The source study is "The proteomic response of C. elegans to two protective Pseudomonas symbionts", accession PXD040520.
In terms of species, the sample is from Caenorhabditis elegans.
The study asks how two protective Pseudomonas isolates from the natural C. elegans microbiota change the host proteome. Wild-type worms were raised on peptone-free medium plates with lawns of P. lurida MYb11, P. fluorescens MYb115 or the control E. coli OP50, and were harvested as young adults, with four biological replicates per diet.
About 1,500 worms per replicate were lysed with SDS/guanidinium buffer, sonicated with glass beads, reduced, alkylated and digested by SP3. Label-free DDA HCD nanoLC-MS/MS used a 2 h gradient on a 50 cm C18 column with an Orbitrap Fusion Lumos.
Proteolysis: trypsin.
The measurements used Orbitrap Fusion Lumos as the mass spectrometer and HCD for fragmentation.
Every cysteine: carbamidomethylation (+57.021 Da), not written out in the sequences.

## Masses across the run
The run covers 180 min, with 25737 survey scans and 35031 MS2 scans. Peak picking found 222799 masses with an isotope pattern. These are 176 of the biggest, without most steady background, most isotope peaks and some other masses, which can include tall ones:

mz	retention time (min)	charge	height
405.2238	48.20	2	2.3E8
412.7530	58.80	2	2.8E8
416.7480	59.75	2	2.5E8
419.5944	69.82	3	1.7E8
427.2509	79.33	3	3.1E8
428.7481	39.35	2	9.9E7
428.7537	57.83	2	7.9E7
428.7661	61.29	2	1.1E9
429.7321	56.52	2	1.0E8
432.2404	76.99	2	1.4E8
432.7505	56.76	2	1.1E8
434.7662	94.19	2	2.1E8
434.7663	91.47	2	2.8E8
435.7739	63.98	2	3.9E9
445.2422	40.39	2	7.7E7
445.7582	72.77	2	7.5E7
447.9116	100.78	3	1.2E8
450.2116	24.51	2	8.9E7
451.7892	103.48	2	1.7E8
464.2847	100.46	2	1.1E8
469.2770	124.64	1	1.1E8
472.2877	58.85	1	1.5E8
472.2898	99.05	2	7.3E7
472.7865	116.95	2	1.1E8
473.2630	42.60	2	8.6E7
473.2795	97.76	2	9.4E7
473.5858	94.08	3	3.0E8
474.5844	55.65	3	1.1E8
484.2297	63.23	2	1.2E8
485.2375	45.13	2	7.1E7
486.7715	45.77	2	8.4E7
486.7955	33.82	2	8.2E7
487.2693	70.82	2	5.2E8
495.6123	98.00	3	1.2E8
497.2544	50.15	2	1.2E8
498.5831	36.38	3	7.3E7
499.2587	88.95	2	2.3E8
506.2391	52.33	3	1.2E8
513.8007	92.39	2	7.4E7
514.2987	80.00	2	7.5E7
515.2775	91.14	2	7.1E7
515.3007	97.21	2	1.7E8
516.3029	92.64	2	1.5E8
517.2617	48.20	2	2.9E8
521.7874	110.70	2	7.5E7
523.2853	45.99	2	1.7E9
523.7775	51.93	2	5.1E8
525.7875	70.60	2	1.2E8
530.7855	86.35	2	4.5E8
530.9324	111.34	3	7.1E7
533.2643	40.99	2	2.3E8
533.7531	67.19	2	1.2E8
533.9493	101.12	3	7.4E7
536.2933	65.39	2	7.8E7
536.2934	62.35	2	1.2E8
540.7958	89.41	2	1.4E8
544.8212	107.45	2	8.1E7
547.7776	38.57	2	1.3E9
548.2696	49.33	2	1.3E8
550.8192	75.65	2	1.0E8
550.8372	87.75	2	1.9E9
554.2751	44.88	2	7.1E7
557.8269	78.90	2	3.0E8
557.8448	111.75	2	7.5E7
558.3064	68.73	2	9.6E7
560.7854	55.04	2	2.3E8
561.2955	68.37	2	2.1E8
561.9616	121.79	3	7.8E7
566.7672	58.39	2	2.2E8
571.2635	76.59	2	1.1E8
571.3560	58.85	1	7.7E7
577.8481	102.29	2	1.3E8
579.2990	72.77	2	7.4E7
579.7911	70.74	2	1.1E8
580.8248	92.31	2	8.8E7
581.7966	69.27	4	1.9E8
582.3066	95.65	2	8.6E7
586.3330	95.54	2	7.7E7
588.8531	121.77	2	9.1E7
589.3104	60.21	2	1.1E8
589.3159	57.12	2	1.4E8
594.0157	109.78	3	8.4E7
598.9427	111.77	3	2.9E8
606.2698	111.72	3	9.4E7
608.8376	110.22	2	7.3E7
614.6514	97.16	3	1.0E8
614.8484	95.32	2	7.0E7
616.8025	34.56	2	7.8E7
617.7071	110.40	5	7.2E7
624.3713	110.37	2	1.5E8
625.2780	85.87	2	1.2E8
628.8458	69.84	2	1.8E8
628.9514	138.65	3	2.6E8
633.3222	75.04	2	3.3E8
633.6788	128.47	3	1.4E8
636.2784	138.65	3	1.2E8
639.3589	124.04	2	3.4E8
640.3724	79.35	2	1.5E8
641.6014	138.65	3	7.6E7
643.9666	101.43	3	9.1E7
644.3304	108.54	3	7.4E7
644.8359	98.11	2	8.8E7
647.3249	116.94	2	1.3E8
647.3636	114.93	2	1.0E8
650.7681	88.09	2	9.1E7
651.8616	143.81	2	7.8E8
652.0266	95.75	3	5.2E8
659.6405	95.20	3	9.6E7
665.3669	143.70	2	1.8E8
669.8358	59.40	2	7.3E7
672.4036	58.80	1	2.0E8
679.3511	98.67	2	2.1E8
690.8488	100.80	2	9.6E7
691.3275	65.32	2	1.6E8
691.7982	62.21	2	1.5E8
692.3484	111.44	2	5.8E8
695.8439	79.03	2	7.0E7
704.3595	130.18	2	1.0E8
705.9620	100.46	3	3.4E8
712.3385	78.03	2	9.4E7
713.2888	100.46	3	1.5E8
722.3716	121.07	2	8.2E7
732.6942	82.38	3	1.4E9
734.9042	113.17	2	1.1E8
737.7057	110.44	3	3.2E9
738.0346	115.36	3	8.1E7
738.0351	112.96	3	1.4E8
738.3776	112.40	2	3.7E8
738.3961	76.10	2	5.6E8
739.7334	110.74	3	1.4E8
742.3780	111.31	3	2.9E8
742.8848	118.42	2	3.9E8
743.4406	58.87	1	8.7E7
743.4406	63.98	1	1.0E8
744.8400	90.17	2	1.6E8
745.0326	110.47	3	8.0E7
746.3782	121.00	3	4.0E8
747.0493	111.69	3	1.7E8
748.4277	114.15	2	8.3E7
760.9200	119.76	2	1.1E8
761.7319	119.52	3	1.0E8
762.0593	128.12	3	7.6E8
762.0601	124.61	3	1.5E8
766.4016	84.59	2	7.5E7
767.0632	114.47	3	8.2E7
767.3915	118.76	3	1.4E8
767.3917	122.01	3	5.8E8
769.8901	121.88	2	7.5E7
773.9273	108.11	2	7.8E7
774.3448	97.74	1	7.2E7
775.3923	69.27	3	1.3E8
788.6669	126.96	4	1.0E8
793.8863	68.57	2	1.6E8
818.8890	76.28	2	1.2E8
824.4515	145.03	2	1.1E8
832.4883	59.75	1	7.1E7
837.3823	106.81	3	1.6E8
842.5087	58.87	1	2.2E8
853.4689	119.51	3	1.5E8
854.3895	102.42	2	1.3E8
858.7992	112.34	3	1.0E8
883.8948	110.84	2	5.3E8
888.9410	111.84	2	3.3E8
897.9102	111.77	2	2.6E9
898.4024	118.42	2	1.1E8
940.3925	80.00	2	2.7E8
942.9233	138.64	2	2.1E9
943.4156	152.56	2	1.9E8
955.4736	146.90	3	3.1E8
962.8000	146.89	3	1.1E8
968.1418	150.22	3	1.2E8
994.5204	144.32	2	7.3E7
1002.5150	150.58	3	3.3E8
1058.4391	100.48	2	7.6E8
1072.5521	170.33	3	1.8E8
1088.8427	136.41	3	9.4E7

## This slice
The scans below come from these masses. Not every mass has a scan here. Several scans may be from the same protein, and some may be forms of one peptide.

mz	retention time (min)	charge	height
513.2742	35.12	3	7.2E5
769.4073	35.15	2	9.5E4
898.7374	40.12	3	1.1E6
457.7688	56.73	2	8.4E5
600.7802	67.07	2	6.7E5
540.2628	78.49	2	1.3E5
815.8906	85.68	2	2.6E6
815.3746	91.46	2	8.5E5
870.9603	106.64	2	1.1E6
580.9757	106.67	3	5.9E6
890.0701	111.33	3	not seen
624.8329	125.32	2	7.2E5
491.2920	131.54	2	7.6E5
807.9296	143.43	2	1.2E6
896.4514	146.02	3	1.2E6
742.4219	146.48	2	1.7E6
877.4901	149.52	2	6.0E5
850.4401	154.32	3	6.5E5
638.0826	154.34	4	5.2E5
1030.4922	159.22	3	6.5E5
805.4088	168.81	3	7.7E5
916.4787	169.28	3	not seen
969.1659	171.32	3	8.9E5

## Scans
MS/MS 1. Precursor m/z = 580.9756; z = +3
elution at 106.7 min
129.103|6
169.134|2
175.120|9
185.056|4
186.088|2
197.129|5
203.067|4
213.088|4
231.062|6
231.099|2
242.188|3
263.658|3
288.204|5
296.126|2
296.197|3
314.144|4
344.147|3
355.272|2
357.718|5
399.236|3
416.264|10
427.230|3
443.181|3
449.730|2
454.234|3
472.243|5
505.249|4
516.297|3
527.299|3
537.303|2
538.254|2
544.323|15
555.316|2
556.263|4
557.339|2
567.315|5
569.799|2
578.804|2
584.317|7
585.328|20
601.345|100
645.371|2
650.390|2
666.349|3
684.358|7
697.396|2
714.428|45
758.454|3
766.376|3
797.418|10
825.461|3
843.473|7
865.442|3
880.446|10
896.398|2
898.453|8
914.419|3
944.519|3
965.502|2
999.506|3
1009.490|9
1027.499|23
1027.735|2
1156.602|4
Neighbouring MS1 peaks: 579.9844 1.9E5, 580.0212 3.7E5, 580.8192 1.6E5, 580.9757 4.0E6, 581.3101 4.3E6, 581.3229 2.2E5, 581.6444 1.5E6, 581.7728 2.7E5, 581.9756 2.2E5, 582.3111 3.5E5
Peak identities: 175.120 y1, 288.204 y2, 416.264 y3, 544.323 y4, 601.345 y5, 714.428 y6, 357.718 y6++, 843.473 y7, 944.519 y8, 1156.602 y10, 578.804 y10++, 231.062 b2, 344.147 b3, 472.243 b4, 585.328 b5, 898.453 b8, 449.730 b8++, 1027.499 b9, 399.236 y3-NH3, 527.299 y4-NH3, 584.317 y5-NH3, 697.396 y6-NH3, 825.461 y7-H2O, 569.799 y10-H2O++, 454.234 b4-H2O, 567.315 b5-H2O, 880.446 b8-H2O, 1009.490 b9-H2O, 505.249 b9-H2O++, 203.067 a2, 999.506 a9, 186.088 int GQ, 213.088 int PD, 231.099 int TE, 242.188 int LK, 355.272 int LKL, 427.230 int LGQQ, 443.181 int PDTE, 556.263 int PDTEL
Top candidate: DDLKLPDTELGQQIR [0.99]
From: Eukaryotic translation initiation factor 5A-2 (iff-2, Q20751)

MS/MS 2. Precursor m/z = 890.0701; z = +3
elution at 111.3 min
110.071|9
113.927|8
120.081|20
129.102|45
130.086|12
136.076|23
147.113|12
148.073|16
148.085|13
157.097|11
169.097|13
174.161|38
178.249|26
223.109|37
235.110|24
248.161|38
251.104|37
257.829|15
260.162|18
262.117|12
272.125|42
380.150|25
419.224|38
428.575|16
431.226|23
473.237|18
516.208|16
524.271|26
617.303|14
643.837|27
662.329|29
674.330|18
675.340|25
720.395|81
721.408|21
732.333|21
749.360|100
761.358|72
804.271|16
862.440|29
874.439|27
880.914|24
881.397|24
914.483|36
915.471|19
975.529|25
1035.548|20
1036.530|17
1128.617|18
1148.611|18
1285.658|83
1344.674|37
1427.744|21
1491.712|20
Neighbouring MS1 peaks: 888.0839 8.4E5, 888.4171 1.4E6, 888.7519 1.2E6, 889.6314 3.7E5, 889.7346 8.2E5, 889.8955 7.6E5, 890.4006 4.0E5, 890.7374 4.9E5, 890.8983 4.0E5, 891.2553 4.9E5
Peak identities: 147.113 y1, 248.161 y2, 524.271 y4, 720.395 y6, 914.483 y8, 1128.617 y10, 1344.674 y12, 1491.712 y13, 157.097 b2, 272.125 b3, 130.086 y1-NH3, 516.208 b5-NH3, 129.102 a2, 473.237 int PVFE, 110.071 immonium H, 120.081 immonium F, 136.076 immonium Y
Top candidate: VGDFNESTYYM(+15.99)ESTLGHPVFETK as its M+1 isotope [0.90]
From: Beta-ureidopropionase (upb-1, Q19437)

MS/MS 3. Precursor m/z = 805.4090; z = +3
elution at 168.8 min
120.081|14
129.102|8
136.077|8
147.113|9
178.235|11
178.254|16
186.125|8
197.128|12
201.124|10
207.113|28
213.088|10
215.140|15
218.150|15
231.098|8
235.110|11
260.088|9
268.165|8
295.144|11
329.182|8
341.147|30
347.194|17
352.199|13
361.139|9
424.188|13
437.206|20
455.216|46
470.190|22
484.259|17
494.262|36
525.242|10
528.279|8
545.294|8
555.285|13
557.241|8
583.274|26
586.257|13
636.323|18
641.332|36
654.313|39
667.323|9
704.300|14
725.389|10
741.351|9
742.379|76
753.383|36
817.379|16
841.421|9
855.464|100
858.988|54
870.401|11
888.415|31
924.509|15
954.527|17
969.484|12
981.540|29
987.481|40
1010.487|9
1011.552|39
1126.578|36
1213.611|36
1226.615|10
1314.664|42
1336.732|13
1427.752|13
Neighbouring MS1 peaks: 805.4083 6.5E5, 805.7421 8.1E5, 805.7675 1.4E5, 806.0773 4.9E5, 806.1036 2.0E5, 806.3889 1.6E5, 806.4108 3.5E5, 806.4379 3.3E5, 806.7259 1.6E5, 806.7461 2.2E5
Peak identities: 147.113 y1, 218.150 y2, 347.194 y3, 494.262 y4, 641.332 y5, 742.379 y6, 855.464 y7, 954.527 y8, 1011.552 y9, 1126.578 y10, 1213.611 y11, 1314.664 y12, 1427.752 y13, 235.110 b2, 817.379 b8, 888.415 b9, 987.481 b10, 129.102 y1-H2O, 201.124 y2-NH3, 329.182 y3-H2O, 555.285 y10-NH3++, 557.241 b6-H2O, 870.401 b9-H2O, 207.113 a2, 197.128 int LT-H2O, 215.140 int LT, 260.088 int SDG, 295.144 int FF, 341.147 int PAGD, 361.139 int TSDG, 424.188 int FFE, 470.190 int PAGDE, 583.274 int PAGDEI, 120.081 immonium F
Top candidate: FSPAGDEIAVLTSDGVITFFEAK [0.99]
From: Periodic tryptophan protein 2 homolog (F55F8.3, P91341)

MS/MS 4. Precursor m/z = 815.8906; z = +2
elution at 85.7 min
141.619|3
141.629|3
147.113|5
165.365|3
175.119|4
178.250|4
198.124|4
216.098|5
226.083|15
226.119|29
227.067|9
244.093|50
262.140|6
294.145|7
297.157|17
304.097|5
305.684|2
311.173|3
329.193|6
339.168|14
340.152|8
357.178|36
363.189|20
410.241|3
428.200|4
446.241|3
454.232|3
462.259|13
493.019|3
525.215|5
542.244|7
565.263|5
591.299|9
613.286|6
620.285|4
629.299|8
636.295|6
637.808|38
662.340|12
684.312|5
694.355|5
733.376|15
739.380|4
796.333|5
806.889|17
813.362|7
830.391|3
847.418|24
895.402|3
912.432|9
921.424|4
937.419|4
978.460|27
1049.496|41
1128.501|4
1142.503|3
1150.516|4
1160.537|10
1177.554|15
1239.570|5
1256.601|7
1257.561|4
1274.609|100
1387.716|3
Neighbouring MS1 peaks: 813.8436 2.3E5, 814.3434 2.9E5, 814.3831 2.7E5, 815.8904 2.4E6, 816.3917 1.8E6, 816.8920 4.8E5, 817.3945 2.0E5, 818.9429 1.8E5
Peak identities: 147.113 y1, 262.140 y2, 363.189 y3, 462.259 y4, 591.299 y5, 662.340 y6, 733.376 y7, 847.418 y8, 978.460 y9, 1049.496 y10, 1177.554 y11, 1274.609 y12, 637.808 y12++, 694.355 y13++, 244.093 b2, 357.178 b3, 454.232 b4, 830.391 y8-NH3, 1160.537 y11-NH3, 1256.601 y12-H2O, 629.299 y12-NH3++, 226.083 b2-H2O, 227.067 b2-NH3, 339.168 b3-H2O, 340.152 b3-NH3, 565.263 b5-NH3, 636.295 b6-NH3, 216.098 a2, 806.889 precursor-H2O++, 198.124 int PQ-CO, 226.119 int PQ, 297.157 int PQA, 410.241 int LPQA, 428.200 int PQAM, 542.244 int PQAMN
Top candidate: QDLPQAMNAAEVTDK [0.99]
From: ADP-ribosylation factor 1-like 2 (arf-1, Q10943)

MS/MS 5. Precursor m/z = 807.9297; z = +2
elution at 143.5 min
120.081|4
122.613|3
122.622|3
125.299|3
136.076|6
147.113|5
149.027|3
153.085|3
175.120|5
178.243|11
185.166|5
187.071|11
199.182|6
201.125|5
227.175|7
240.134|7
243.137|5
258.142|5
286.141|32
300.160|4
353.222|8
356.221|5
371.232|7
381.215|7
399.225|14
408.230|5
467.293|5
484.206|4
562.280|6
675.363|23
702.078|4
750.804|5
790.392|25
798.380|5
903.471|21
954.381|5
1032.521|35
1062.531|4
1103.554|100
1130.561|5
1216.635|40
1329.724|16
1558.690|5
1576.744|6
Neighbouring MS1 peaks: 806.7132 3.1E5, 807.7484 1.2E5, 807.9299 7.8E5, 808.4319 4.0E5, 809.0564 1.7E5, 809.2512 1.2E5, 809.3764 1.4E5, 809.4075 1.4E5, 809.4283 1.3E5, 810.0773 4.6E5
Peak identities: 175.120 y1, 562.280 y4, 675.363 y5, 790.392 y6, 903.471 y7, 1032.521 y8, 1103.554 y9, 1216.635 y10, 1329.724 y11, 187.071 b2, 286.141 b3, 399.225 b4, 381.215 b4-H2O, 371.232 a4, 199.182 int LI-CO, 227.175 int LI, 243.137 int EL
Top candidate: EGVLIAELDLNLCR [0.99]
From: Beta-ureidopropionase (upb-1, Q19437)

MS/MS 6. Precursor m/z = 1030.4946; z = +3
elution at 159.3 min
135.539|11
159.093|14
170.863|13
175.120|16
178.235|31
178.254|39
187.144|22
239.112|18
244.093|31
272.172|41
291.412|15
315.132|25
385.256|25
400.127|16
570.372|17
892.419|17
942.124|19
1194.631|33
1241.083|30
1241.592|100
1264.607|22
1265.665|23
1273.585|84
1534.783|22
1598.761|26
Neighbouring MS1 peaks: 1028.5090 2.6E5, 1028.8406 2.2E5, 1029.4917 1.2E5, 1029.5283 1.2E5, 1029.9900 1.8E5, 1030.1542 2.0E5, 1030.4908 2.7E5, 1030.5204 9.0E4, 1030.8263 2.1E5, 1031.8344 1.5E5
Peak identities: nothing assigned
Top candidate: no confident match

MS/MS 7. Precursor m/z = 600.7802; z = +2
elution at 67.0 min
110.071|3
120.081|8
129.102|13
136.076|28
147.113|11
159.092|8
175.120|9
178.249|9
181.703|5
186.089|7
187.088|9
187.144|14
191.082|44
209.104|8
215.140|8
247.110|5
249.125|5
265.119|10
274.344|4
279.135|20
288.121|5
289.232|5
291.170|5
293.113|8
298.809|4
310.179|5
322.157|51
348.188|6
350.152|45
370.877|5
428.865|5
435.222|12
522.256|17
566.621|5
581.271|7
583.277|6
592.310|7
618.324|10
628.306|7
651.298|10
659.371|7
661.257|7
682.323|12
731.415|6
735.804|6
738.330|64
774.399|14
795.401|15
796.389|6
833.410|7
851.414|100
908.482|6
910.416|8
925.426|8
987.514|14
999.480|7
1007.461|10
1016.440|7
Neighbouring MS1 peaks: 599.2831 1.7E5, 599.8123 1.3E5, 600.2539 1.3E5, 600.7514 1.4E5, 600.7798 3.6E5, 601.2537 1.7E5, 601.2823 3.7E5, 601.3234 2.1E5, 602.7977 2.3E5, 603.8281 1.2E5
Peak identities: 147.113 y1, 291.170 y3, 348.188 y4, 435.222 y5, 522.256 y6, 651.298 y7, 738.330 y8, 851.414 y9, 350.152 b2, 129.102 y1-H2O, 833.410 y9-H2O, 322.157 a2, 136.076 immonium Y, 159.092 immonium W
Top candidate: YWLSESSGSGK [0.99]
From: Periodic tryptophan protein 2 homolog (F55F8.3, P91341)

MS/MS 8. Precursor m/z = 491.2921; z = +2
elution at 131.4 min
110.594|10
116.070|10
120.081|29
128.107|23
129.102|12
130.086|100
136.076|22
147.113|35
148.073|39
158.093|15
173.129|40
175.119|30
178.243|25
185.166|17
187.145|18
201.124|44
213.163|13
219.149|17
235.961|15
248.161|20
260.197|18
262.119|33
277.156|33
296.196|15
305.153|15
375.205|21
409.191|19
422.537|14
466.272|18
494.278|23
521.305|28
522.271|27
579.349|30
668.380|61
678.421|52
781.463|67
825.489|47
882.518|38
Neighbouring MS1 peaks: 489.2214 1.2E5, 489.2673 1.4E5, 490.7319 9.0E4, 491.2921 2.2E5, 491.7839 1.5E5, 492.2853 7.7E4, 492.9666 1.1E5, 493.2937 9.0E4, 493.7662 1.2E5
Peak identities: 147.113 y1, 260.197 y2, 521.305 y4, 668.380 y5, 781.463 y6, 882.518 y7, 201.124 b2, 129.102 y1-H2O, 130.086 y1-NH3, 296.196 b3-H2O, 173.129 a2, 262.119 int FN, 375.205 int LFN, 409.191 int FNF, 522.271 int LFNF, 120.081 immonium F
Top candidate: VTLFNFLK [0.99]
From: Protein farnesyltransferase subunit beta (fntb-1, Q19752)

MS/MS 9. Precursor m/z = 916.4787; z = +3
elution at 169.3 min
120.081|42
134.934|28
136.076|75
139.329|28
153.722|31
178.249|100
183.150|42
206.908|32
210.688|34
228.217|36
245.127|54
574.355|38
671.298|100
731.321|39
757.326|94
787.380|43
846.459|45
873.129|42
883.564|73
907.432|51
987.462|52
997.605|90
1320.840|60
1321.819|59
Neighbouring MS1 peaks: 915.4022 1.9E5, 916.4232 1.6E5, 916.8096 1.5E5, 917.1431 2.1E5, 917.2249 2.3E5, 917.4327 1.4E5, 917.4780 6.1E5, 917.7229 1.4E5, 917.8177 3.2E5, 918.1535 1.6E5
Peak identities: 574.355 y5, 883.564 y8, 997.605 y9, 1320.840 y12, 671.298 b6, 757.326 int PAFYYD, 120.081 immonium F, 136.076 immonium Y
Top candidate: TEDPDLPAFYYDPLINPIVLSNLK [0.60]; anything else [0.40]
From: Pre-mRNA-splicing factor 8 homolog (prp-8, P34369), if the peptide is right

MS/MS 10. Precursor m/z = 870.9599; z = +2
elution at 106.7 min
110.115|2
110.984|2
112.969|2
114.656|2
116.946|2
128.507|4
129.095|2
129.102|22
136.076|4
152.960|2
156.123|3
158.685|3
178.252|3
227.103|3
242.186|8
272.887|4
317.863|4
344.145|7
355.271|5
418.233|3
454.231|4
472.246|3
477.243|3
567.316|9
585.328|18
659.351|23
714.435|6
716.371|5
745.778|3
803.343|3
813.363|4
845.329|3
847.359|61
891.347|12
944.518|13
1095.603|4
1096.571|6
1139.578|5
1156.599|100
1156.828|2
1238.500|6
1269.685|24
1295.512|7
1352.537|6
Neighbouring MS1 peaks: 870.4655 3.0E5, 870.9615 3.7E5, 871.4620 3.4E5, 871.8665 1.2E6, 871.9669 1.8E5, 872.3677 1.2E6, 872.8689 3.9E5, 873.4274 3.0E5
The same neutral mass as scan 1, at another charge and at about the same time. Shared peaks include that scan's b3, b4, b5, y6, y8 and y10.
Peak identities: 714.435 y6, 944.518 y8, 1156.599 y10, 1269.685 y11, 344.145 b3, 472.246 b4, 585.328 b5, 1139.578 y10-NH3, 454.231 b4-H2O, 567.316 b5-H2O, 242.186 int LK, 355.271 int LKL
Top candidate: DDLKLPDTELGQQIR [0.90]
From: Eukaryotic translation initiation factor 5A-2 (iff-2, Q20751)

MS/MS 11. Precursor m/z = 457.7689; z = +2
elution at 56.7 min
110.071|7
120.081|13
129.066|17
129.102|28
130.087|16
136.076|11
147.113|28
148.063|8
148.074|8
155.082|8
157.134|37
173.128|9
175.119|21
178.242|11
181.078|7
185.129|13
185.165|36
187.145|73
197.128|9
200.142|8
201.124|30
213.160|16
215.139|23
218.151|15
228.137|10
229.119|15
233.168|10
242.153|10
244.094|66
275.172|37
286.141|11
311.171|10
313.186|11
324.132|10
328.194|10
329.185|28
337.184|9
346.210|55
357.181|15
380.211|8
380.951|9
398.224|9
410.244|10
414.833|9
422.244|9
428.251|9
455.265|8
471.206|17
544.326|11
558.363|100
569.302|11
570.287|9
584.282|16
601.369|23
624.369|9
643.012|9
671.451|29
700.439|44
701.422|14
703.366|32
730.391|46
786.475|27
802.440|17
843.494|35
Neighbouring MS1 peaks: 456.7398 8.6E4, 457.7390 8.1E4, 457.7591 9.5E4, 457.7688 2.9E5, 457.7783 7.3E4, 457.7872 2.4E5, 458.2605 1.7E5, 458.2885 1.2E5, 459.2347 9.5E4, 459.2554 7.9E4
Peak identities: 147.113 y1, 218.151 y2, 275.172 y3, 346.210 y4, 558.363 y6, 671.451 y7, 786.475 y8, 843.494 y9, 129.066 b2, 244.094 b3, 357.181 b4, 129.102 y1-H2O, 130.087 y1-NH3, 200.142 y2-H2O, 201.124 y2-NH3, 329.185 y4-NH3, 242.153 int IAG, 286.141 int GDL, 313.186 int IAGA
Top candidate: AGDLVIAGAK [0.99]
From: Periodic tryptophan protein 2 homolog (F55F8.3, P91341)

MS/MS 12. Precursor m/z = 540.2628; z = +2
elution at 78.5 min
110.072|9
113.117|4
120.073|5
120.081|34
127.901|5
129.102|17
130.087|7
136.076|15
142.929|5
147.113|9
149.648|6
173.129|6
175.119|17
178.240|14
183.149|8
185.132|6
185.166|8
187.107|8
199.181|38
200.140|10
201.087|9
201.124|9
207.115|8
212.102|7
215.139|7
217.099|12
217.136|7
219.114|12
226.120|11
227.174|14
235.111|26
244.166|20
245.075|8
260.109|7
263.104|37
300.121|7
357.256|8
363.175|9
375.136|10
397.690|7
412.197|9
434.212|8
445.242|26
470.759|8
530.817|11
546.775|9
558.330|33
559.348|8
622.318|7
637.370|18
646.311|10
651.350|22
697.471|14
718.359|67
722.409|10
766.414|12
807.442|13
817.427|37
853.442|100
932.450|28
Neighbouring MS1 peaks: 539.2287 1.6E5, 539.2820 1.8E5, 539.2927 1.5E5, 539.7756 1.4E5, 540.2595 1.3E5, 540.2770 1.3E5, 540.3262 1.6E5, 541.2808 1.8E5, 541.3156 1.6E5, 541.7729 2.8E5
Peak identities: 147.113 y1, 244.166 y2, 445.242 y4, 558.330 y5, 718.359 y6, 817.427 y7, 932.450 y8, 263.104 b2, 129.102 y1-H2O, 130.087 y1-NH3, 235.111 a2, 375.136 int DVC, 120.081 immonium F
Top candidate: FDVCLSNPK [0.99]
From: Pre-mRNA-splicing factor 8 homolog (prp-8, P34369)

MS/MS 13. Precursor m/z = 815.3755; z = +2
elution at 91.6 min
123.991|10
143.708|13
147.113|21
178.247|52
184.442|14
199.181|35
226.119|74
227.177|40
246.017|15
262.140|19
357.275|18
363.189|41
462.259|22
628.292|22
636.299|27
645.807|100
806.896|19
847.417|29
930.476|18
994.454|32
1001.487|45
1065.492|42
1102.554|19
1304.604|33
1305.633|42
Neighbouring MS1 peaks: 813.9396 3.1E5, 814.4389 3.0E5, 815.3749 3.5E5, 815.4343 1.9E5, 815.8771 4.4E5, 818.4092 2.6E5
Against scan 4, the neutral mass is about 1.03 Da lighter. Shared peaks include that scan's y1, y2, y3, y4 and y8.
Peak identities: 147.113 y1, 262.140 y2, 363.189 y3, 462.259 y4, 847.417 y8, 994.454 y9, 1065.492 y10, 645.807 y12++, 636.299 b6, 1001.487 y10-CH4SO, 226.119 int PQ
Top candidate: (-17.03)-QDLPQAM(+15.99)NAAEVTDK [0.99]
From: ADP-ribosylation factor 1-like 2 (arf-1, Q10943)

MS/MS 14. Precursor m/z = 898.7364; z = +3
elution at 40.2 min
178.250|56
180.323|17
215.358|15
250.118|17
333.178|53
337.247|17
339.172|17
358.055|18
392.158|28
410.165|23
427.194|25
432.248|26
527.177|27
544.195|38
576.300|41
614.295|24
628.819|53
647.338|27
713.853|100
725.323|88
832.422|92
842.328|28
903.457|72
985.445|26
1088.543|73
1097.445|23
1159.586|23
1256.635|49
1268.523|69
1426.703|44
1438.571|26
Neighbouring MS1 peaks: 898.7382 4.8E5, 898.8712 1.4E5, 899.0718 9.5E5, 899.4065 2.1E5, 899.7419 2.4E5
Peak identities: 333.178 y3, 432.248 y4, 576.300 y6, 647.338 y7, 832.422 y9, 903.457 y10, 1088.543 y12, 1159.586 y13, 1256.635 y14, 628.819 y14++, 1426.703 y16, 713.853 y16++, 985.445 y22++, 427.194 b5, 725.323 b8, 1097.445 b12, 1268.523 b14, 1438.571 b16, 410.165 b5-NH3
Top candidate: GPSGQP(+15.99)GQP(+15.99)GSDGNP(+15.99)GPAGQAGQAGSVGEK [0.40]; anything else [0.60]
From: Nematode cuticle collagen N-terminal domain-containing protein (bli-6, Q8MXR1), if the peptide is right

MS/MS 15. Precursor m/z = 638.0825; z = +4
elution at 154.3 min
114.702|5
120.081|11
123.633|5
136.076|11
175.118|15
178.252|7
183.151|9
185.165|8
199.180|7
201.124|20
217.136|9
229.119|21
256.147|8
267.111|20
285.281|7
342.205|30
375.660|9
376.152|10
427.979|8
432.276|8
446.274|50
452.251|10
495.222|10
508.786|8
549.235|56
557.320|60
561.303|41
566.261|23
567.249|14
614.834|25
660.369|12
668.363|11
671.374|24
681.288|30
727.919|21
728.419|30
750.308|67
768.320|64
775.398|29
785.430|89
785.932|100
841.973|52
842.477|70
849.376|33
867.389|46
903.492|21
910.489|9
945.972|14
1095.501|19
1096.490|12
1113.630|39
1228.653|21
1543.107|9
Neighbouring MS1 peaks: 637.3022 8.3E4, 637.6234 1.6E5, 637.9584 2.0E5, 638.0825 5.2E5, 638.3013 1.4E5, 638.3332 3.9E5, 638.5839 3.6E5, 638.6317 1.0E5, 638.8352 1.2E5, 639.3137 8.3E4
Peak identities: 175.118 y1, 446.274 y4, 561.303 y5, 660.369 y6, 775.398 y7, 903.492 y8, 452.251 y8++, 508.786 y9++, 1113.630 y10, 557.320 y10++, 1228.653 y11, 614.834 y11++, 671.374 y12++, 727.919 y13++, 785.430 y14++, 841.973 y15++, 267.111 b2, 495.222 b4, 566.261 b5, 681.288 b6, 768.320 b7, 867.389 b8, 1095.501 b10, 750.308 b7-H2O, 375.660 b7-H2O++, 849.376 b8-H2O, 201.124 int ID-CO, 229.119 int ID, 342.205 int IDL, 668.363 int PLKDVD, 728.419 y13++ isotope, 785.932 y14++ isotope, 842.477 y15++ isotope
Top candidate: HEIDADSVIDLIDPLKDVDGLTR [0.99]
From: C-1-tetrahydrofolate synthase, cytoplasmic (dao-3, Q21285)

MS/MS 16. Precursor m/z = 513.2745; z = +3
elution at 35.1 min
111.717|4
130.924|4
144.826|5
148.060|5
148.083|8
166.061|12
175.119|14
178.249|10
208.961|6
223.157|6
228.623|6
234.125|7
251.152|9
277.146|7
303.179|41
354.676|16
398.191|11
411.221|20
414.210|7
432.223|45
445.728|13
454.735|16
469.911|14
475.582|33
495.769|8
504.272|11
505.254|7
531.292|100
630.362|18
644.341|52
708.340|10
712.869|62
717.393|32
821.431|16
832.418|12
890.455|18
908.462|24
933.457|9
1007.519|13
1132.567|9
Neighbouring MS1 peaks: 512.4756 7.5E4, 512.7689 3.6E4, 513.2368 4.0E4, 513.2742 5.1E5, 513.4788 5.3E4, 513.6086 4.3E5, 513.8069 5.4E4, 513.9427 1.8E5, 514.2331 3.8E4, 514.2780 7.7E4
Peak identities: 175.119 y1, 303.179 y2, 432.223 y3, 531.292 y4, 630.362 y5, 717.393 y6, 832.418 y7, 644.341 y11++, 712.869 y12++, 475.582 y12+++, 251.152 b2, 821.431 b7, 411.221 b7++, 908.462 b8, 454.735 b8++, 504.272 b9++, 414.210 y3-H2O, 890.455 b8-H2O, 445.728 b8-H2O++, 223.157 a2
Top candidate: IHRPTTDSVVEQR [0.99]
From: Beta-ureidopropionase (upb-1, Q19437)

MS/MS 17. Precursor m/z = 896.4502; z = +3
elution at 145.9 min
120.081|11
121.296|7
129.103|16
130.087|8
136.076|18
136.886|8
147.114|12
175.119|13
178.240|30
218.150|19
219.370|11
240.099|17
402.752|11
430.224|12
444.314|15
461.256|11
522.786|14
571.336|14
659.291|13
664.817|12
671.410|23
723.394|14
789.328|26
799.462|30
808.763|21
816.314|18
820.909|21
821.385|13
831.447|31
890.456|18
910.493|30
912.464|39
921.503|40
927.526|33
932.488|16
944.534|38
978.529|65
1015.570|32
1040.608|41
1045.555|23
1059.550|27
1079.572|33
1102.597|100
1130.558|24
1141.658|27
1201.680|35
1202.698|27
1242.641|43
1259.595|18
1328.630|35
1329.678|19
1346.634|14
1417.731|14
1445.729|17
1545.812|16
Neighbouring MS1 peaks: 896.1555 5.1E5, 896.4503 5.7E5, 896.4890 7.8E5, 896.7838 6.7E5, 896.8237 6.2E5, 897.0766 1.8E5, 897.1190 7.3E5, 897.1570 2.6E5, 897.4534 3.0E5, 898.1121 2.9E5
Peak identities: 147.114 y1, 723.394 y6, 921.503 y8, 461.256 y8++, 978.529 y9, 1079.572 y10, 1242.641 y11, 912.464 b7, 1130.558 b9, 1259.595 b10, 1346.634 b11, 1445.729 b12, 129.103 y1-H2O, 130.087 y1-NH3, 1328.630 b11-H2O, 664.817 b11-H2O++, 890.456 precursor-H2O+++, 120.081 immonium F, 136.076 immonium Y
Top candidate: ERLPWTEFAESVYTGPTTQFLSK [0.90]
From: Beta-ureidopropionase (upb-1, Q19437)
Another precursor seems to contribute: KIQTSLQQLTSEQVSALEEELLAK (3+, m/z 896.16): 218.150 y2, 671.410 b6, 799.462 b7, 831.447 y7, 927.526 b8, 944.534 y8, 1015.570 y9, 1040.608 b9, 1102.597 y10, 1141.658 b10

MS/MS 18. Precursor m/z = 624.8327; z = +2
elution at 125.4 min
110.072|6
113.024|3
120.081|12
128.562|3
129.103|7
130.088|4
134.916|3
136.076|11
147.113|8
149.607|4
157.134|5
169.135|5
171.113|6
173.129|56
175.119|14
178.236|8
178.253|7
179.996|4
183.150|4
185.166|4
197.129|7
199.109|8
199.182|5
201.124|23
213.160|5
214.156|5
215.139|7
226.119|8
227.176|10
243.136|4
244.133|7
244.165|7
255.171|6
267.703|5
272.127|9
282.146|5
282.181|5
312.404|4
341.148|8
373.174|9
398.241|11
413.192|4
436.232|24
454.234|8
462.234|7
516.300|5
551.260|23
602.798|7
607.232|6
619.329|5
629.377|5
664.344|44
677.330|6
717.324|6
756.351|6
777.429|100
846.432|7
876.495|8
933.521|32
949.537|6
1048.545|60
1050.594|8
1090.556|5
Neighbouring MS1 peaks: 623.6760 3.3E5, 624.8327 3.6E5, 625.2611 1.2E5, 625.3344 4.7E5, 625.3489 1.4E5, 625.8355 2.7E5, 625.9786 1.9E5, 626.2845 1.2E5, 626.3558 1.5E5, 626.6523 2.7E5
Peak identities: 175.119 y1, 436.232 y3, 551.260 y4, 664.344 y5, 777.429 y6, 876.495 y7, 933.521 y8, 1048.545 y9, 201.124 b2, 373.174 b4, 454.234 b5-H2O, 173.129 a2, 185.166 int VI-CO, 199.182 int IL-CO, 213.160 int VI, 227.176 int IL, 272.127 int DGV, 120.081 immonium F
Top candidate: SLDGVILDFNR [0.99]
From: Periodic tryptophan protein 2 homolog (F55F8.3, P91341)

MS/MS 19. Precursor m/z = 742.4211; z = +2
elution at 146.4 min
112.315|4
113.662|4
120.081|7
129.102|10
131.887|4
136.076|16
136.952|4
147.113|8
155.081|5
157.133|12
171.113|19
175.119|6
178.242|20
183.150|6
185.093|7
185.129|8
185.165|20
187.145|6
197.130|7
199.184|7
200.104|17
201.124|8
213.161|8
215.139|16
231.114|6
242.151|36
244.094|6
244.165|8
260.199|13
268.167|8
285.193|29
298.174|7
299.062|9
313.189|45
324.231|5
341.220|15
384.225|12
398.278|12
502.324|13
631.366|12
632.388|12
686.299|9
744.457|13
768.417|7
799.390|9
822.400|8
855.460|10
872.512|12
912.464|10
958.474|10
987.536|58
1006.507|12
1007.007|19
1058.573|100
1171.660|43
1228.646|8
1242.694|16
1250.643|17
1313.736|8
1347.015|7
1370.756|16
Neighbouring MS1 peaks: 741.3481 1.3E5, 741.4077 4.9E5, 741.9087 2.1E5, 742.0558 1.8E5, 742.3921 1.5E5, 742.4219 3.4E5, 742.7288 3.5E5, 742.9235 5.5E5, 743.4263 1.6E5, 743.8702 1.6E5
Peak identities: 147.113 y1, 260.199 y2, 502.324 y4, 631.366 y5, 744.457 y6, 872.512 y7, 987.536 y8, 1058.573 y9, 1171.660 y10, 1242.694 y11, 1313.736 y12, 1370.756 y13, 171.113 b2, 242.151 b3, 313.189 b4, 129.102 y1-H2O, 285.193 a4, 157.133 int AL-CO, 185.129 int AL, 200.104 int GAA, 244.094 int DQ
Top candidate: IGAALADQIEEILK [0.99]
From: Prion-like-(Q/N-rich)-domain-bearing protein (pqn-27, O02238)

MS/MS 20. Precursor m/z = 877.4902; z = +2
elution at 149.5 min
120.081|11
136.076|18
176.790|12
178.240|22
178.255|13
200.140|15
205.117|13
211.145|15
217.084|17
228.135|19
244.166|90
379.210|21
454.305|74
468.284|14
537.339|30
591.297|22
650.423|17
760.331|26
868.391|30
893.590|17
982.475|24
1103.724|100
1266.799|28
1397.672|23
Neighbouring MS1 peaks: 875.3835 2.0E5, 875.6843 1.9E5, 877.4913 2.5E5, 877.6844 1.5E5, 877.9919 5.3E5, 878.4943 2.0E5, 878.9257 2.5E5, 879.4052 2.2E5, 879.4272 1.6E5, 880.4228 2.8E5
Peak identities: 244.166 y2, 454.305 y4, 893.590 y8, 1103.724 y10, 1266.799 y11, 200.140 int LN-CO, 211.145 int PI, 217.084 int SE, 228.135 int LN, 537.339 int PILNV, 650.423 int PILNVI, 136.076 immonium Y
Top candidate: VGSEDYPILNVIPIPK [0.90]
From: Smu-1 suppressor of mec-8 and unc-52 protein (smu-1, G5EEG7)

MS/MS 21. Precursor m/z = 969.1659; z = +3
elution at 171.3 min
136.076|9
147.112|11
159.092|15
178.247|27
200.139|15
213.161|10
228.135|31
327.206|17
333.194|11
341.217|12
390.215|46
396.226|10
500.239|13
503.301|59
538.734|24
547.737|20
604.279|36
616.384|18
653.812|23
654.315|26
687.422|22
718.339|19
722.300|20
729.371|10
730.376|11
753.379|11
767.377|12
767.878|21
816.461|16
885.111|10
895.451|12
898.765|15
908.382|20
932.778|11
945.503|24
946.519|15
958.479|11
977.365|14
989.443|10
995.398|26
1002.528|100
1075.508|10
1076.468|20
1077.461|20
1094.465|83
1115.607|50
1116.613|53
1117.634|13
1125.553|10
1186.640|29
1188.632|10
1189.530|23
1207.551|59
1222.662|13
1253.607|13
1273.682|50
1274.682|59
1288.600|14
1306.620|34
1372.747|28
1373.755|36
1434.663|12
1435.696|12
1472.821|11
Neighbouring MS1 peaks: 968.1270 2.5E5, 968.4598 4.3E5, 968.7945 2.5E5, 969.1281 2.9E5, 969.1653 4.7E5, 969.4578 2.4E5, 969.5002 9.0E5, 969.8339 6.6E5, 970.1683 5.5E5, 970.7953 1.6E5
Peak identities: 147.112 y1, 333.194 y2, 390.215 y3, 503.301 y4, 616.384 y5, 687.422 y6, 816.461 y7, 945.503 y8, 1002.528 y9, 1115.607 y10, 1186.640 y11, 1273.682 y12, 1372.747 y13, 722.300 b6, 995.398 b9, 1094.465 b10, 547.737 b10++, 1207.551 b11, 604.279 b11++, 1306.620 b12, 653.812 b12++, 1434.663 b13, 767.377 b14++, 1076.468 b10-H2O, 538.734 b10-H2O++, 1189.530 b11-H2O, 1288.600 b12-H2O, 200.139 int VQ-CO, 213.161 int VL, 228.135 int VQ, 327.206 int VQV, 341.217 int LVQ, 136.076 immonium Y, 159.092 immonium W, 654.315 b12++ isotope, 767.878 b14++ isotope, 1077.461 b10-H2O isotope, 1116.613 y10 isotope, 1274.682 y12 isotope, 1373.755 y13 isotope
Top candidate: DAYEKDEGSVLVQVVSAIGEEAILGWK [0.99]
From: Eukaryotic translation initiation factor 5A-2 (iff-2, Q20751)

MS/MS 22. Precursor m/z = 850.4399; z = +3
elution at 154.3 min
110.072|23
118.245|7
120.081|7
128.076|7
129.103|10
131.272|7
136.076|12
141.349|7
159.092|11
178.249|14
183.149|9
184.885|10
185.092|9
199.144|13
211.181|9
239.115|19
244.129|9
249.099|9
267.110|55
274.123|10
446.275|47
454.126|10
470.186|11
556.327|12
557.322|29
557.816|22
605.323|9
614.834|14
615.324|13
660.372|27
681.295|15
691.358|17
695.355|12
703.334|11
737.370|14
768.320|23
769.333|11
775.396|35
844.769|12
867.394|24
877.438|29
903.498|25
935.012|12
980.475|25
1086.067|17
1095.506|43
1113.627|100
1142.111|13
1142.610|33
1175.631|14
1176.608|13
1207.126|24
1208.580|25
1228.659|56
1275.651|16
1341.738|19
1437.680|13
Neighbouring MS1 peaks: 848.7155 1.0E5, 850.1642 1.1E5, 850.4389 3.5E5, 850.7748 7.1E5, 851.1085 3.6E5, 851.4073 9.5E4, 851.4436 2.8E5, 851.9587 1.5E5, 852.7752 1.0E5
Same neutral mass as scan 15, in a different charge state and at about the same time. Shared peaks include scan 15's y4, y6, y7, y8, y10, y10++, y11 and y11++.
Peak identities: 446.275 y4, 660.372 y6, 775.396 y7, 903.498 y8, 1113.627 y10, 557.322 y10++, 1228.659 y11, 614.834 y11++, 1341.738 y12, 935.012 y17++, 1142.111 y21++, 267.110 b2, 681.295 b6, 768.320 b7, 867.394 b8, 980.475 b9, 1095.506 b10, 1208.580 b11, 249.099 b2-H2O, 239.115 a2, 844.769 precursor-NH3+++, 244.129 int KD, 110.072 immonium H, 1142.610 y21++ isotope
Top candidate: HEIDADSVIDLIDPLKDVDGLTR [0.99]
From: C-1-tetrahydrofolate synthase, cytoplasmic (dao-3, Q21285)

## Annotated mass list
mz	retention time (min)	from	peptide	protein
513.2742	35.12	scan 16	IHRPTTDSVVEQR	upb-1
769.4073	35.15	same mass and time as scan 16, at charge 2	IHRPTTDSVVEQR	upb-1
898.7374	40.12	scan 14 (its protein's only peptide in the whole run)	GPSGQP(+15.99)GQP(+15.99)GSDGNP(+15.99)GPAGQAGQAGSVGEK (only a guess)	bli-6, if the peptide is right (rests on one peptide)
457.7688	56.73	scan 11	AGDLVIAGAK	F55F8.3
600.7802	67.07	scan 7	YWLSESSGSGK	F55F8.3
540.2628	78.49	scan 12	FDVCLSNPK	prp-8
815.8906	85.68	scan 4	QDLPQAMNAAEVTDK	arf-1
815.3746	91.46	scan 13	(-17.03)-QDLPQAM(+15.99)NAAEVTDK	arf-1
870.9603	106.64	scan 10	DDLKLPDTELGQQIR	iff-2
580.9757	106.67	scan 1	DDLKLPDTELGQQIR	iff-2
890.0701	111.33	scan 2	VGDFNESTYYM(+15.99)ESTLGHPVFETK as its M+1 isotope	upb-1
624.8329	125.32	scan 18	SLDGVILDFNR	F55F8.3
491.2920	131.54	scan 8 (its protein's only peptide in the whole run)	VTLFNFLK	fntb-1 (rests on one peptide)
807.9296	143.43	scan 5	EGVLIAELDLNLCR	upb-1
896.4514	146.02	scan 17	ERLPWTEFAESVYTGPTTQFLSK	upb-1
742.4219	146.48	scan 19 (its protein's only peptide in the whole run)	IGAALADQIEEILK	pqn-27 (rests on one peptide)
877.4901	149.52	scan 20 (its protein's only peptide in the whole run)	VGSEDYPILNVIPIPK	smu-1 (rests on one peptide)
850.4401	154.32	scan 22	HEIDADSVIDLIDPLKDVDGLTR	dao-3
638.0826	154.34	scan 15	HEIDADSVIDLIDPLKDVDGLTR	dao-3
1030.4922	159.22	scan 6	unlabelled	-
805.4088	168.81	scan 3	FSPAGDEIAVLTSDGVITFFEAK	F55F8.3
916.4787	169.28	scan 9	TEDPDLPAFYYDPLINPIVLSNLK (uncertain)	prp-8, if the peptide is right
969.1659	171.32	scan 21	DAYEKDEGSVLVQVVSAIGEEAILGWK	iff-2

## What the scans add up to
- Scans 1, 10 and 21: 2 peptides of Eukaryotic translation initiation factor 5A-2 (iff-2, Q20751). These scans cover residues 115-156 of its 161 residues.
- Scans 2, 5, 16 and 17: 4 peptides of Beta-ureidopropionase (upb-1, Q19437). These scans cover residues 83-95, 133-155, 204-226 and 337-350 of its 387 residues.
- Scans 3, 7, 11 and 18: 4 peptides of Periodic tryptophan protein 2 homolog (F55F8.3, P91341). These scans cover residues 262-272, 456-465, 534-556 and 633-643 of its 910 residues.